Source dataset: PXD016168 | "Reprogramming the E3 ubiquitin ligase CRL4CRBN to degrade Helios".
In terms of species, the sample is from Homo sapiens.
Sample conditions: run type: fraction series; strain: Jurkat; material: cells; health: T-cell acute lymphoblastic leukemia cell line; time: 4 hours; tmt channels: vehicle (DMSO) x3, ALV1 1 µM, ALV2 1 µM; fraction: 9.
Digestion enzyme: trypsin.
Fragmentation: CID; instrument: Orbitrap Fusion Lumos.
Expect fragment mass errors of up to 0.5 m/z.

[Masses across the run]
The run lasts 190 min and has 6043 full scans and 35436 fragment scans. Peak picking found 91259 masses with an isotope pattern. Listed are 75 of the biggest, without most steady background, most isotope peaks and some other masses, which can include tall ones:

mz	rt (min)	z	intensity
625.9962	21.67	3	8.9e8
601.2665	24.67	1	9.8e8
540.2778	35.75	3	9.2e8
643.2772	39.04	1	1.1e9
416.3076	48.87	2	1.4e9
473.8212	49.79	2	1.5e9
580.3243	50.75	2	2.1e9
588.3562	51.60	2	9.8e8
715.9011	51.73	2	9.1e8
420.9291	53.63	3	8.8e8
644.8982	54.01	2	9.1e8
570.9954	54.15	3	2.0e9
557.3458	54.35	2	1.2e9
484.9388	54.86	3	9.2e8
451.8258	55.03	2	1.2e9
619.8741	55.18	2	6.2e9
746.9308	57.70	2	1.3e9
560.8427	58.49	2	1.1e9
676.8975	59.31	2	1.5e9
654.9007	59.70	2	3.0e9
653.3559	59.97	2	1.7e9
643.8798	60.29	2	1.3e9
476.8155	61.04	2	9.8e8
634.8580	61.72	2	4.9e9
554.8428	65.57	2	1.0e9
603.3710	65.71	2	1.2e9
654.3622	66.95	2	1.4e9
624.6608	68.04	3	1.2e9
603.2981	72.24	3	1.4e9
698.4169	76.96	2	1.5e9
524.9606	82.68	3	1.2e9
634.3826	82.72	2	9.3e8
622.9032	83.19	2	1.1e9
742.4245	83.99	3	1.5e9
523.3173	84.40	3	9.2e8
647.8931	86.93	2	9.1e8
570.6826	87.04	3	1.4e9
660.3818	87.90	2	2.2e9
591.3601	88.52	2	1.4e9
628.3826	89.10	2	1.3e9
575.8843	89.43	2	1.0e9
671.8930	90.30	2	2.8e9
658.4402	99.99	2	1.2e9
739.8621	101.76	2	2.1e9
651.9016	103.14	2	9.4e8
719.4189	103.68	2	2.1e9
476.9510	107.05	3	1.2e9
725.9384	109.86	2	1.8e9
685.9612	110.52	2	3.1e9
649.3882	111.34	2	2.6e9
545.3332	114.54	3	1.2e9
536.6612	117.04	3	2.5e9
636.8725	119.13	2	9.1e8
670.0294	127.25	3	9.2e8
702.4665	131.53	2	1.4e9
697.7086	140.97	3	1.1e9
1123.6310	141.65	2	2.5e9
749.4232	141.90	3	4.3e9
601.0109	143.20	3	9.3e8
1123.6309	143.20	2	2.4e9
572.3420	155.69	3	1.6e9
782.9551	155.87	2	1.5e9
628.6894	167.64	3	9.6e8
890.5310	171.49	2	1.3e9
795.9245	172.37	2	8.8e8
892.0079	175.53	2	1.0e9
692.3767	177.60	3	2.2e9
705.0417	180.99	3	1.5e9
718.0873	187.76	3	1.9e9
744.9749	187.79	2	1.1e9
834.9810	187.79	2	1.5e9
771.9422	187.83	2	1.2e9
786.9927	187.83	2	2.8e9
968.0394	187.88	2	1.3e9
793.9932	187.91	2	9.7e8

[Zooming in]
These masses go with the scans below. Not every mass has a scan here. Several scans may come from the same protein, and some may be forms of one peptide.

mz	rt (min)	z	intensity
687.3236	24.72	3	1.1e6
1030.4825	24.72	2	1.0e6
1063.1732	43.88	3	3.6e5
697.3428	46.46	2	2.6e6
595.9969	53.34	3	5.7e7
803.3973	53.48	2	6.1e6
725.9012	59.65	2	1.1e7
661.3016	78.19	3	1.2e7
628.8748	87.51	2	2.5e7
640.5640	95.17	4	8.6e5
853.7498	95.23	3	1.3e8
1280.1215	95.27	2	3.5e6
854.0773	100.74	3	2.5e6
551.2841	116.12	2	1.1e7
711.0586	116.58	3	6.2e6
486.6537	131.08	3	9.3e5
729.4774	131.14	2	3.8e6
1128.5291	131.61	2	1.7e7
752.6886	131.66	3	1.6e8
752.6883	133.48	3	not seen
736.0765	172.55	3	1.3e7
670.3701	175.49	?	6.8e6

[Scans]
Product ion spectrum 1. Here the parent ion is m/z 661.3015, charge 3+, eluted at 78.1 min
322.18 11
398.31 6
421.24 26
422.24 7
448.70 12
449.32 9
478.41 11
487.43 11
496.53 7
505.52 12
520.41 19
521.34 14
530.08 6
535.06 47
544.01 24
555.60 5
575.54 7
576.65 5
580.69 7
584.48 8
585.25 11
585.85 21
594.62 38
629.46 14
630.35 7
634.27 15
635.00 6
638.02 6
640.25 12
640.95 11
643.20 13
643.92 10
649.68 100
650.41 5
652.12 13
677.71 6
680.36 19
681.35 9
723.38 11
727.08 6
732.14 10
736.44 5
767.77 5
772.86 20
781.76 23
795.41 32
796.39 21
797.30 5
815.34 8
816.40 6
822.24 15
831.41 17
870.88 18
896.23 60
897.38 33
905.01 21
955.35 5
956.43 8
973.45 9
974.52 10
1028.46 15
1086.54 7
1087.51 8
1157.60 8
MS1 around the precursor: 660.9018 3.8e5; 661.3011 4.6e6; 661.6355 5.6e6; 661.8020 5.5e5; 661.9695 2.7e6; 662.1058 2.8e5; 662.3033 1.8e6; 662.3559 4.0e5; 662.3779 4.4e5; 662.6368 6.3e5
Identified fragments: -
Peptide call: unknown

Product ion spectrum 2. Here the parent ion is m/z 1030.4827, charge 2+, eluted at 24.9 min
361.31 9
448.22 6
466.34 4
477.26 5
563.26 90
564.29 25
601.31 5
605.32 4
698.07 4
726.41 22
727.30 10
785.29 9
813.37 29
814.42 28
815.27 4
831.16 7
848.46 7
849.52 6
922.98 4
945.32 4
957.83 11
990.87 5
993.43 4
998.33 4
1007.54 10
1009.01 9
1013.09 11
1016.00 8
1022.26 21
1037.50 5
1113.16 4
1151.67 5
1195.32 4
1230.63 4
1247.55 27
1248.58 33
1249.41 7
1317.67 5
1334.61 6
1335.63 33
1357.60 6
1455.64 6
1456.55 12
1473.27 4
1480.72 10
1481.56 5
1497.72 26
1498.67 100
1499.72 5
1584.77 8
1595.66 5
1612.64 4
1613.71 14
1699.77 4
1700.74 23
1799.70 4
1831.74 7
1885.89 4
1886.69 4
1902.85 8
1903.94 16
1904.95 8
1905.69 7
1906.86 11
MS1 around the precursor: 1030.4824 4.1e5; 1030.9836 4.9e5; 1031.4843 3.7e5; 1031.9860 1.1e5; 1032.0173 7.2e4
Identified fragments:
y4	477.26
y5	605.32
y8	848.46
y12	1247.55
y13	1334.61
y14	1497.72
y15	1612.64
y16	1699.77
b1	361.31
b2	448.22
b3	563.26
b4	726.41
b5	813.37
b12	1455.64
b16	1885.89
y9-18^2	466.34
y12-17	1230.63
y13-17	1317.67
y14-17	1480.72
y15-17	1595.66
b7-17	1007.54
a5	785.29
precursor-17^2	1022.26
b3 13C	564.29
b4 13C	727.30
y14-17 13C	1481.56
b16 13C	1886.69
Peptide call: [TMT6plex]-MSDYSPNSTGSVQNTSR
Est. probability: 99%

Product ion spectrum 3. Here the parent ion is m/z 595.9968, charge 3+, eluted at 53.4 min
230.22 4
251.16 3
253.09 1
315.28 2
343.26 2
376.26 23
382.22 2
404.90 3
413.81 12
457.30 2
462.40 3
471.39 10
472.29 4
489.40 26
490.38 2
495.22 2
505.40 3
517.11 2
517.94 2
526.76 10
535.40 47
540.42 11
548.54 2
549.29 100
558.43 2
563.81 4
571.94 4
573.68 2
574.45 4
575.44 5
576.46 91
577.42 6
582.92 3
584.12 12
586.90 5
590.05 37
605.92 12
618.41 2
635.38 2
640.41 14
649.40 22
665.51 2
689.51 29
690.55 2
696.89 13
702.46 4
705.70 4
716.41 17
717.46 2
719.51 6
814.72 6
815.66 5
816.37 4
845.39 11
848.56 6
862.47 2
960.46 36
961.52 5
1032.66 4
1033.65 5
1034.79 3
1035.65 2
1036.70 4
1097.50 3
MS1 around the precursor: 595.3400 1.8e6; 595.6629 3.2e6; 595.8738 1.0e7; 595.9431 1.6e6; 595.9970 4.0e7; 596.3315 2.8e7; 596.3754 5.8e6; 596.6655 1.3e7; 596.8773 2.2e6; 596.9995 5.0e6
Identified fragments:
y1	376.26
y2	489.40
y3	576.46
y4	689.51
y5^2	413.81
b2	457.30
b5	716.41
b6	845.39
b7	960.46
b8	1097.50
b8^2	549.29
b9^2	605.92
b10^2	649.40
y3-18	558.43
y6-18^2	462.40
y7-18^2	526.76
b8-18^2	540.42
b10-18^2	640.41
b11-18^2	696.89
y6^2 or y2-18	471.39
precursor-18^3	590.05
y2 13C	490.38
y3 13C	577.42
y4 13C	690.55
b5 13C	717.46
b7 13C	961.52
Peptide call: [TMT6plex]-NIGSDEDHLSLK[TMT6plex]
Est. probability: 99%

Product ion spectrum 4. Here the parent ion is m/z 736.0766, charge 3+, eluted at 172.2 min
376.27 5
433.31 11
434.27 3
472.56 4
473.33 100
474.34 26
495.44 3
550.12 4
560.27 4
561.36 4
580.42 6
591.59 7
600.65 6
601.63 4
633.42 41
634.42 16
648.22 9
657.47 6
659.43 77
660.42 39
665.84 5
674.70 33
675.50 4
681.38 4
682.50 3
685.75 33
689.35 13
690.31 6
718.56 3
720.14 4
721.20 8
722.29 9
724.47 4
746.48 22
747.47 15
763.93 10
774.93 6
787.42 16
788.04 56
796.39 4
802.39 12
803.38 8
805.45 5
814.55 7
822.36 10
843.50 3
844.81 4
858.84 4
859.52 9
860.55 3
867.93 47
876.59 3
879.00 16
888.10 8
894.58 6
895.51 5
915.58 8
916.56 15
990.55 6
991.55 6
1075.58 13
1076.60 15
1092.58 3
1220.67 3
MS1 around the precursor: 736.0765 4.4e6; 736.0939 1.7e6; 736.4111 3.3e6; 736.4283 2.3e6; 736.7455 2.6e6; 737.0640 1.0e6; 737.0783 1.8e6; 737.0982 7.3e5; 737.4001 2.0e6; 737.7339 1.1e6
Identified fragments: -
Peptide call: not identified

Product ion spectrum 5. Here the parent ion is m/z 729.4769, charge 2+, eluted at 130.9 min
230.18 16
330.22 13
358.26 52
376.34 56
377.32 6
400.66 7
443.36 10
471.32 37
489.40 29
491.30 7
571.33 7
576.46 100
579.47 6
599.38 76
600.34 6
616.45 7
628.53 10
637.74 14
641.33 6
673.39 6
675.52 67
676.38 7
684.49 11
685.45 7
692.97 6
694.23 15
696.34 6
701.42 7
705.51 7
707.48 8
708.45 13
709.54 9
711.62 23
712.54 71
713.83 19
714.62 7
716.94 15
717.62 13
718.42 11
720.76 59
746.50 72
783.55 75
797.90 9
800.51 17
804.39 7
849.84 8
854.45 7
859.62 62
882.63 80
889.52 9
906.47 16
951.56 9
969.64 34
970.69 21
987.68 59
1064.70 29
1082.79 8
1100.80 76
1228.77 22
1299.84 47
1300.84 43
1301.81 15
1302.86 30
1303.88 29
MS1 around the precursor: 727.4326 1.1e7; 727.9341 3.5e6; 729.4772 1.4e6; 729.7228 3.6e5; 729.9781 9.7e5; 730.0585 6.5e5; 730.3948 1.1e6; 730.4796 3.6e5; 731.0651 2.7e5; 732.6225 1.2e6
Identified fragments:
y1	376.34
y2	489.40
y3	576.46
y4	675.52
y5	746.50
y6	859.62
y7	987.68
y8	1100.80
b1	358.26
b2	471.32
b3	599.38
b4	712.54
b5	783.55
b6	882.63
b7	969.64
b7-18	951.56
b8-18	1064.70
a1	330.22
a2	443.36
a3	571.33
a4	684.49
b8 or y8-18	1082.79
precursor-18^2	720.76
y1 13C	377.32
b3 13C	600.34
y4 13C	676.38
Peptide call: [TMT6plex]-QLQLAVSLK[TMT6plex]
Est. probability: 99%

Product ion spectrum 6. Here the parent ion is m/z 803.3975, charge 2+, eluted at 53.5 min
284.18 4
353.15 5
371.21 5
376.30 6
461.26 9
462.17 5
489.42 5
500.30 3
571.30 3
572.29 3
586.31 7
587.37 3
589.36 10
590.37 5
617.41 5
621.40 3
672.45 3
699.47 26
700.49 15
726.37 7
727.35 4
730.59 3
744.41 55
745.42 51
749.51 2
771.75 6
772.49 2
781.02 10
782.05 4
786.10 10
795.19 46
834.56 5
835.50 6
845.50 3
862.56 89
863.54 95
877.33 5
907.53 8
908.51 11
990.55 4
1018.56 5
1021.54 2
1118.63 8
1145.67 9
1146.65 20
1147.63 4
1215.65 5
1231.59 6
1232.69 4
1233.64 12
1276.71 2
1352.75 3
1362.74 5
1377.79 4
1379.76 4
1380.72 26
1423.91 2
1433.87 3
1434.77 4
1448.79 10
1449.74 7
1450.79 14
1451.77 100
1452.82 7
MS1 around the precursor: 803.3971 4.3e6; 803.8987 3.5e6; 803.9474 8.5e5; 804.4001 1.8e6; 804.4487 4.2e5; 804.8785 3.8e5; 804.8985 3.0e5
Identified fragments:
y4	461.26
y5	590.37
y7	744.41
y8	907.53
b3	586.31
b4	699.47
b5	862.56
b8	1145.67
b9	1232.69
b10	1379.76
b11	1450.79
y5-18	572.29
y7-18	726.37
b5-17	845.50
b9-17	1215.65
b10-17	1362.74
b11-17	1433.87
a5	834.56
b3 13C	587.37
b4 13C	700.49
y7-18 13C	727.35
Peptide call: [TMT6plex]-NNQLYPGESFAH
Est. probability: 99%

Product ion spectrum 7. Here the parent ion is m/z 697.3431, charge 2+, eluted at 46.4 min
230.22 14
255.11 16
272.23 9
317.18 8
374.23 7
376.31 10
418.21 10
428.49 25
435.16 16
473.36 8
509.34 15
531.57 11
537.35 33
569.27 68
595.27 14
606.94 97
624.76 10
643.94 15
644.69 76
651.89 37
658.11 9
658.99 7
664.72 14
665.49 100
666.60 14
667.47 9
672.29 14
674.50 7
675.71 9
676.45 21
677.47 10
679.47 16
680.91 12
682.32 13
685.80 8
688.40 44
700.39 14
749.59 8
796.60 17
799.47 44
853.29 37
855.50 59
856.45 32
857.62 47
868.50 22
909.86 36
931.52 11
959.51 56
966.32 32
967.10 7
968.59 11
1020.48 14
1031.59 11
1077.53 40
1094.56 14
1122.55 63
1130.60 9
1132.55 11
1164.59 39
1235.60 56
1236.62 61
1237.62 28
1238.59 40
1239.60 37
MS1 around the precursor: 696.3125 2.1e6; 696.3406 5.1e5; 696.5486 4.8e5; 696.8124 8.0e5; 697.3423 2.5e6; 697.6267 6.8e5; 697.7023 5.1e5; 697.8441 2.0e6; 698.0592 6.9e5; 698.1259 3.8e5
Identified fragments:
y2	272.23
y3	435.16
y4	595.27
y6	857.62
y7	1020.48
y8	1077.53
b1	317.18
b2	374.23
b3	537.35
b4	700.39
b5	799.47
b6	959.51
b7	1122.55
y2-17	255.11
y3-17	418.21
b4-18	682.32
a3	509.34
a6	931.52
a7	1094.56
precursor-18^2	688.40
Peptide call: [TMT6plex]-SGYYVC[Carbamidomethyl]YPR
Est. probability: 99%

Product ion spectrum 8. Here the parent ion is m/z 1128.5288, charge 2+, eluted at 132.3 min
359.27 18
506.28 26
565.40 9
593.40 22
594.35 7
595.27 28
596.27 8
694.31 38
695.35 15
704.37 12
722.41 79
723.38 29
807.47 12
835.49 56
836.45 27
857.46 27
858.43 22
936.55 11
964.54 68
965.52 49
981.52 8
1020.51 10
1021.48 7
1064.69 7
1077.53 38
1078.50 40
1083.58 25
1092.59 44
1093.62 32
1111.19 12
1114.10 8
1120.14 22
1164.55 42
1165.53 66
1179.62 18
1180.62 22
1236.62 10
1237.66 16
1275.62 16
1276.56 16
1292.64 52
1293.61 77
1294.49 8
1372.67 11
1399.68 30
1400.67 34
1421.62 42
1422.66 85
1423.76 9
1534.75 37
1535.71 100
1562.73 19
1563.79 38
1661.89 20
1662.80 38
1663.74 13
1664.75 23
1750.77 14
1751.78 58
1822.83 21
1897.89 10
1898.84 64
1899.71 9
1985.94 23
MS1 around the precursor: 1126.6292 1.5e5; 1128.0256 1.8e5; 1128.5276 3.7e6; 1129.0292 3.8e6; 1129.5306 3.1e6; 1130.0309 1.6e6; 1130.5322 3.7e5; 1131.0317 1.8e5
Against scan 7, the neutral mass is about 862.37 Da heavier. Shared peaks include scan 7's y4, y6, y7 and y8. Shifted by that mass: scan 7's b1 to 1179.62 (b8 here), b2 to 1236.62 (b9 here), b3 to 1399.68 (b10 here), b4 to 1562.73 (b11 here), b5 to 1661.89 (b12 here).
Identified fragments:
y4	595.27
y5	694.31
y6	857.46
y7	1020.51
y8	1077.53
y9	1164.55
y10	1292.64
y11	1421.62
y12	1534.75
y14	1750.77
y15	1897.89
b1	359.27
b2	506.28
b3	593.40
b4	722.41
b5	835.49
b6	964.54
b7	1092.59
b8	1179.62
b9	1236.62
b10	1399.68
b11	1562.73
b12	1661.89
y10-17	1275.62
b4-18	704.37
a3	565.40
a5	807.47
a6	936.55
a7	1064.69
b3 13C	594.35
y4 13C	596.27
y5 13C	695.35
b4 13C	723.38
b5 13C	836.45
b6 13C	965.52
y7 13C	1021.48
b7 13C	1093.62
y10-17 13C	1276.56
Peptide call: [TMT6plex]-EFSELEQSGYYVC[Carbamidomethyl]YPR
Est. probability: 99%

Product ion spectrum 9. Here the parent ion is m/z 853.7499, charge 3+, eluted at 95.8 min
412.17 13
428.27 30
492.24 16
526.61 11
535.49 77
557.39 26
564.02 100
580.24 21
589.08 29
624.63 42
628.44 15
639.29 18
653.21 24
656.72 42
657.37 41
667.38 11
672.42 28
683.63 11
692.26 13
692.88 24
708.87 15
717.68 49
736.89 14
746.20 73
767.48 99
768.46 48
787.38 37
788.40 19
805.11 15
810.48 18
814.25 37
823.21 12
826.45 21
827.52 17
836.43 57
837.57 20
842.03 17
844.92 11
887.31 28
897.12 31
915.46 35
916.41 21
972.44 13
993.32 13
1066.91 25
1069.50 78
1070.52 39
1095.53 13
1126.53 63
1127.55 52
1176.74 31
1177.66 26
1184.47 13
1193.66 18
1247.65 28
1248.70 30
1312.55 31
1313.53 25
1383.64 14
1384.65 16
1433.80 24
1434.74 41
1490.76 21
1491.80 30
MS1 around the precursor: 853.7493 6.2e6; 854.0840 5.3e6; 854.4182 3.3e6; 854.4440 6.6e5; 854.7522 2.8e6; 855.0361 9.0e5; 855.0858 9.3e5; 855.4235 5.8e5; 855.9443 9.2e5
Identified fragments:
y4	428.27
y5	557.39
y6	672.42
y7	787.38
y9	915.46
y10	972.44
y11	1069.50
y11^2	535.49
y12	1126.53
y12^2	564.02
y13^2	628.44
y14	1312.55
y14^2	656.72
y15	1383.64
y15^2	692.26
y18^2	805.11
y20^2	897.12
b2	492.24
b3	639.29
b4	767.48
b9	1176.74
b10	1247.65
b12	1433.80
b12^2	717.68
b13	1490.76
b13^2	746.20
b15^2	823.21
b17^2	887.31
b5-18	836.43
b13-18^2	736.89
a5	826.45
b4 13C	768.46
y7 13C	788.40
b5-18 13C	837.57
y9 13C	916.41
y11 13C	1070.52
y12 13C	1127.55
b9 13C	1177.66
y14 13C	1313.53
Peptide call: [TMT6plex]-VYFQSPPGAAGEGPGGADDEGPVR
Est. probability: 99%

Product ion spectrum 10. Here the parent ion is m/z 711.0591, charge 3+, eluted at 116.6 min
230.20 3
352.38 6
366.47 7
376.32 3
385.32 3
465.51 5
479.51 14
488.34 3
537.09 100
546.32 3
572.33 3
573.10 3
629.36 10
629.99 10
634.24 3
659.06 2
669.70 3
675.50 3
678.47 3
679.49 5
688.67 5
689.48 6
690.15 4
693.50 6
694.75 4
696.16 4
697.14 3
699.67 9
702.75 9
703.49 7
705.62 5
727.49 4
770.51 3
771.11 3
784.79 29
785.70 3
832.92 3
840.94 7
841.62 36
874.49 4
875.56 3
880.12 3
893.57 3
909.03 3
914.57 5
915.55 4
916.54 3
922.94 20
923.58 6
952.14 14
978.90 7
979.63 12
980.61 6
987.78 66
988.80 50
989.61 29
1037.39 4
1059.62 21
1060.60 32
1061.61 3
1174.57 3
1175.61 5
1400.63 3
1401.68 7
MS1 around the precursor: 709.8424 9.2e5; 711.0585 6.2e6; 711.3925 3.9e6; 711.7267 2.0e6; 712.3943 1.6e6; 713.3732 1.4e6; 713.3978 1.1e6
Identified fragments:
y5	727.49
y6	874.49
y8	1059.62
y9	1174.57
y11	1400.63
b5^2	479.51
b6^2	537.09
b7^2	572.33
b8^2	629.36
b9^2	702.75
b10^2	784.79
b11^2	840.94
y4-18	546.32
y13^2 or b12^2	922.94
Peptide call: [TMT6plex]-GSK[TMT6plex]PEDANFYLYLR
Est. probability: 99%

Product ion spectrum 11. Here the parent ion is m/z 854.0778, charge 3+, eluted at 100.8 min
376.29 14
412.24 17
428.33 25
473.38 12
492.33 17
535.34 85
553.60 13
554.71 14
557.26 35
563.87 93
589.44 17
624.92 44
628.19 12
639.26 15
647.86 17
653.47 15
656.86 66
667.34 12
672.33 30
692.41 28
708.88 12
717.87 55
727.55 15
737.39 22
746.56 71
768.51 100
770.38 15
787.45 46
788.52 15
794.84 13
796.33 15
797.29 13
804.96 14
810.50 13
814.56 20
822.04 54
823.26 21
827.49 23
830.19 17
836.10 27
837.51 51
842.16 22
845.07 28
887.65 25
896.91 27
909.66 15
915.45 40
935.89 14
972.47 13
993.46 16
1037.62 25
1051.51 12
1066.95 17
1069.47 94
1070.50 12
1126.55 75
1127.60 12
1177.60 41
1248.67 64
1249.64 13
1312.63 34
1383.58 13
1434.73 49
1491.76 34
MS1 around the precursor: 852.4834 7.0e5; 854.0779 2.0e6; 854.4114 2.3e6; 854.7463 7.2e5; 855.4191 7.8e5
Relative to scan 9, this peptide measures about 0.98 Da heavier. The peaks in common include that scan's y12^2, y13^2, y14, y14^2, y15, y15^2, y18^2 and y20^2.
Identified fragments:
y4	428.33
y5	557.26
y6	672.33
y7	787.45
y9	915.45
y10	972.47
y11	1069.47
y11^2	535.34
y12	1126.55
y12^2	563.87
y13^2	628.19
y14	1312.63
y14^2	656.86
y15	1383.58
y15^2	692.41
y18^2	804.96
y20^2	896.91
b2	492.33
b3	639.26
b4	768.51
b9	1177.60
b9^2	589.44
b10	1248.67
b11^2	653.47
b12	1434.73
b12^2	717.87
b13	1491.76
b13^2	746.56
b14^2	794.84
b17^2	887.65
b20^2	1066.95
y7-17	770.38
y11-18	1051.51
y14-18^2	647.86
b12-18^2	708.88
b13-18^2	737.39
b15-18^2	814.56
b19-18^2	993.46
a5	827.49
y7 13C	788.52
y11 13C	1070.50
y12 13C	1127.60
b10 13C	1249.64
Peptide call: [TMT6plex]-VYFQ[Deamidated]SPPGAAGEGPGGADDEGPVR
Est. probability: 98%

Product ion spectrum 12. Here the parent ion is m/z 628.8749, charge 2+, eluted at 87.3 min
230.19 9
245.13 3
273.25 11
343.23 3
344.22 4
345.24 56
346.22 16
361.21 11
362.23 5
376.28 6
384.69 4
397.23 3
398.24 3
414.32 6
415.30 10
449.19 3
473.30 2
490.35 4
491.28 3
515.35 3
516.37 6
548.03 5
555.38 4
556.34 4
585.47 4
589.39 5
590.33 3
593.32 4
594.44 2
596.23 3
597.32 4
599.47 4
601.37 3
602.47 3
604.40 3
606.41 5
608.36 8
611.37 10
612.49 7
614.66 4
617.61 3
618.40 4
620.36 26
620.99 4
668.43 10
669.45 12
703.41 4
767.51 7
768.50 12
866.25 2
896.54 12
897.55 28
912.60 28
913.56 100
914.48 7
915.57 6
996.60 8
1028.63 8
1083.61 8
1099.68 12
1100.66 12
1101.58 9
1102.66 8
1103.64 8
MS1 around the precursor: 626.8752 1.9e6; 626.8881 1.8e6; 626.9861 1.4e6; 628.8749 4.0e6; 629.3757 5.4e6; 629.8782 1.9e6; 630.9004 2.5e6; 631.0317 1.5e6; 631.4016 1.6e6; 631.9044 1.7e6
Identified fragments:
y3	361.21
y4	490.35
y5	589.39
y8	912.60
b1	345.24
b3	555.38
b4	668.43
b5	767.51
b6	896.54
y2-17	245.13
y3-18	343.23
y3-17	344.22
y4-17	473.30
a2	414.32
Peptide call: [TMT6plex]-DPLLVEVSR
Est. probability: 99%

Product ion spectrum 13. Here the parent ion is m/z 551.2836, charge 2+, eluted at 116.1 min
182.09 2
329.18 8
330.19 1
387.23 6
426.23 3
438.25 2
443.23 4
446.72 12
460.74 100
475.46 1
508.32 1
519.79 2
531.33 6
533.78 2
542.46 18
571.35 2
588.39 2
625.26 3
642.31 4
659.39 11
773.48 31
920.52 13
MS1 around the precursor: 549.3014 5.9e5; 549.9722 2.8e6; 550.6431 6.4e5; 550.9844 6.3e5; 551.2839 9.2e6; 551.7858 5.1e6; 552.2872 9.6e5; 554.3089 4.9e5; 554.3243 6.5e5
Identified fragments:
y1	182.09
y2	329.18
y3	443.23
y6	642.31
b3	531.33
b4	588.39
b5	659.39
b6	773.48
b7	920.52
y3-17	426.23
y6-17	625.26
precursor-18^2	542.46
Peptide call: [TMT6plex]-MVAGANFY
Est. probability: 99%

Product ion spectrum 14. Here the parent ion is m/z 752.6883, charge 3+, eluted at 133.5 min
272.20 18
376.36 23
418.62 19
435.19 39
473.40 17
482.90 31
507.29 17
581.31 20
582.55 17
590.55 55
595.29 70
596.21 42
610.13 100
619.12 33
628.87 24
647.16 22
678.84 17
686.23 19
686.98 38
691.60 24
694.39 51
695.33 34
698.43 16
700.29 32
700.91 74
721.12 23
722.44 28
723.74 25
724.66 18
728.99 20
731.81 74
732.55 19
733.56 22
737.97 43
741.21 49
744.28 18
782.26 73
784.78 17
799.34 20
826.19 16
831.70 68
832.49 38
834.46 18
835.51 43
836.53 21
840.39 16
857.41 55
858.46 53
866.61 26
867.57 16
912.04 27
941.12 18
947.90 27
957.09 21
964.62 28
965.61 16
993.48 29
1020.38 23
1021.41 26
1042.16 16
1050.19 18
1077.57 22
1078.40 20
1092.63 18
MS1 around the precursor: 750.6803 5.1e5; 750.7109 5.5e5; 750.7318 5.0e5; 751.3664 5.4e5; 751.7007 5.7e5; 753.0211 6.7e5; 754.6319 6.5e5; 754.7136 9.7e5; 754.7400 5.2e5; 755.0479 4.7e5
Same neutral mass as scan 8, in a different charge state. The peaks in common include that scan's b5, b6, b7, y4, y5, y6, y7 and y8.
Identified fragments:
y2	272.20
y3	435.19
y4	595.29
y5	694.39
y6	857.41
y7	1020.38
y8	1077.57
y10^2	647.16
b4	722.44
b5	835.51
b6	964.62
b7	1092.63
b8^2	590.55
b9^2	619.12
b10^2	700.29
b11^2	782.26
b12^2	831.70
y6-17	840.39
b8-18^2	581.31
b10-18^2	691.60
b5 13C	836.53
b6 13C	965.61
Peptide call: [TMT6plex]-EFSELEQSGYYVC[Carbamidomethyl]YPR
Est. probability: 99%

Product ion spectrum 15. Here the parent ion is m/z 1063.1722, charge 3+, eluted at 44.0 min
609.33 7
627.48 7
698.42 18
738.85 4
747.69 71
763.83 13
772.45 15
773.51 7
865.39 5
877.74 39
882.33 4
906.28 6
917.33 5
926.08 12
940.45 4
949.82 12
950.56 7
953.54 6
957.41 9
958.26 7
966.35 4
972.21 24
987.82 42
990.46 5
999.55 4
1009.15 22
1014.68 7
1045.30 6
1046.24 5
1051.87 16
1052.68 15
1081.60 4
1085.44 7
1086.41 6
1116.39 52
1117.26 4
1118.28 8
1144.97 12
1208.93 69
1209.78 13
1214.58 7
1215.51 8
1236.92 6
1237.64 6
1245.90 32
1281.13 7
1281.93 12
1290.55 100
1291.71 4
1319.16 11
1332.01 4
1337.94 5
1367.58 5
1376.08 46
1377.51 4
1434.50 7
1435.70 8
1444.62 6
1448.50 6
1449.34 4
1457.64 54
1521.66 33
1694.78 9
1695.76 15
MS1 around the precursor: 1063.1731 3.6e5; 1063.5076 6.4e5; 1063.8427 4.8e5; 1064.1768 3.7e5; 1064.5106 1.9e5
Identified fragments:
y6	772.45
y8	957.41
y9	1085.44
y10	1214.58
y11	1377.51
y12	1434.50
y14	1694.78
y15^2	926.08
y18^2	1118.28
y21^2	1245.90
y23^2	1332.01
b4	627.48
b5	698.42
b8	953.54
b9	1081.60
b11	1337.94
b12^2	747.69
b14^2	877.74
b15^2	906.28
b16^2	987.82
b17^2	1051.87
b18^2	1116.39
b20^2	1208.93
b21^2	1290.55
b23^2	1376.08
b24^2	1457.64
b25^2	1521.66
y8-17	940.45
y6 13C	773.51
y8 13C	958.26
Peptide call: [TMT6plex]-APQTAPSAQQQRPYGYEQGQYGNYQQ
Est. probability: 99%

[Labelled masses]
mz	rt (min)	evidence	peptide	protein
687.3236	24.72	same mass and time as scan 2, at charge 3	[TMT6plex]-MSDYSPNSTGSVQNTSR	TATDN2
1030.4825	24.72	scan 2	[TMT6plex]-MSDYSPNSTGSVQNTSR	TATDN2
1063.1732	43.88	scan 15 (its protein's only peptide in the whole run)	[TMT6plex]-APQTAPSAQQQRPYGYEQGQYGNYQQ	SS18L1 (rests on one peptide)
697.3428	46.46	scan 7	[TMT6plex]-SGYYVC[Carbamidomethyl]YPR	CD3E
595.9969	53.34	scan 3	[TMT6plex]-NIGSDEDHLSLK[TMT6plex]	CD3E
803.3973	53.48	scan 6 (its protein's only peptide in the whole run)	[TMT6plex]-NNQLYPGESFAH	PRORP (rests on one peptide)
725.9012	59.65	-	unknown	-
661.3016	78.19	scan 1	unknown	-
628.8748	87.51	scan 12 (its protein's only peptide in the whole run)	[TMT6plex]-DPLLVEVSR	ZNF318 (rests on one peptide)
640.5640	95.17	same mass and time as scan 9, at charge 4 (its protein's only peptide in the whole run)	[TMT6plex]-VYFQSPPGAAGEGPGGADDEGPVR	PPP1R14B (rests on one peptide)
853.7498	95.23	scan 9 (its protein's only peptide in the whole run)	[TMT6plex]-VYFQSPPGAAGEGPGGADDEGPVR	PPP1R14B (rests on one peptide)
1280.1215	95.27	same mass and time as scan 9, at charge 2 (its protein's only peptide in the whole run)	[TMT6plex]-VYFQSPPGAAGEGPGGADDEGPVR	PPP1R14B (rests on one peptide)
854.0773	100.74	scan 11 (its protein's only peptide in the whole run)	[TMT6plex]-VYFQ[Deamidated]SPPGAAGEGPGGADDEGPVR	PPP1R14B (rests on one peptide)
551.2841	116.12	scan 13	[TMT6plex]-MVAGANFY	PAPSS1
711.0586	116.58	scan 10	[TMT6plex]-GSK[TMT6plex]PEDANFYLYLR	CD3E
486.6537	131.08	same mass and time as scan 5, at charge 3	[TMT6plex]-QLQLAVSLK[TMT6plex]	TATDN2
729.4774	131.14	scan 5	[TMT6plex]-QLQLAVSLK[TMT6plex]	TATDN2
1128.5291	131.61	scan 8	[TMT6plex]-EFSELEQSGYYVC[Carbamidomethyl]YPR	CD3E
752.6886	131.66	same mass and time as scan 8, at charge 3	[TMT6plex]-EFSELEQSGYYVC[Carbamidomethyl]YPR	CD3E
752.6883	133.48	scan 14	[TMT6plex]-EFSELEQSGYYVC[Carbamidomethyl]YPR	CD3E
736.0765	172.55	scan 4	unknown	-
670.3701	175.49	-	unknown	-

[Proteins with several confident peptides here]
- Scans 2 and 5: 2 peptides of 3'-5' RNA nuclease TATDN2 (TATDN2, Q93075). These scans cover residues 416-432 and 616-624 of its 761 residues.
- Scans 3, 7, 8, 10 and 14: 4 peptides of T-cell surface glycoprotein CD3 epsilon chain (CD3E, P07766). These scans cover residues 74-115 of its 207 residues.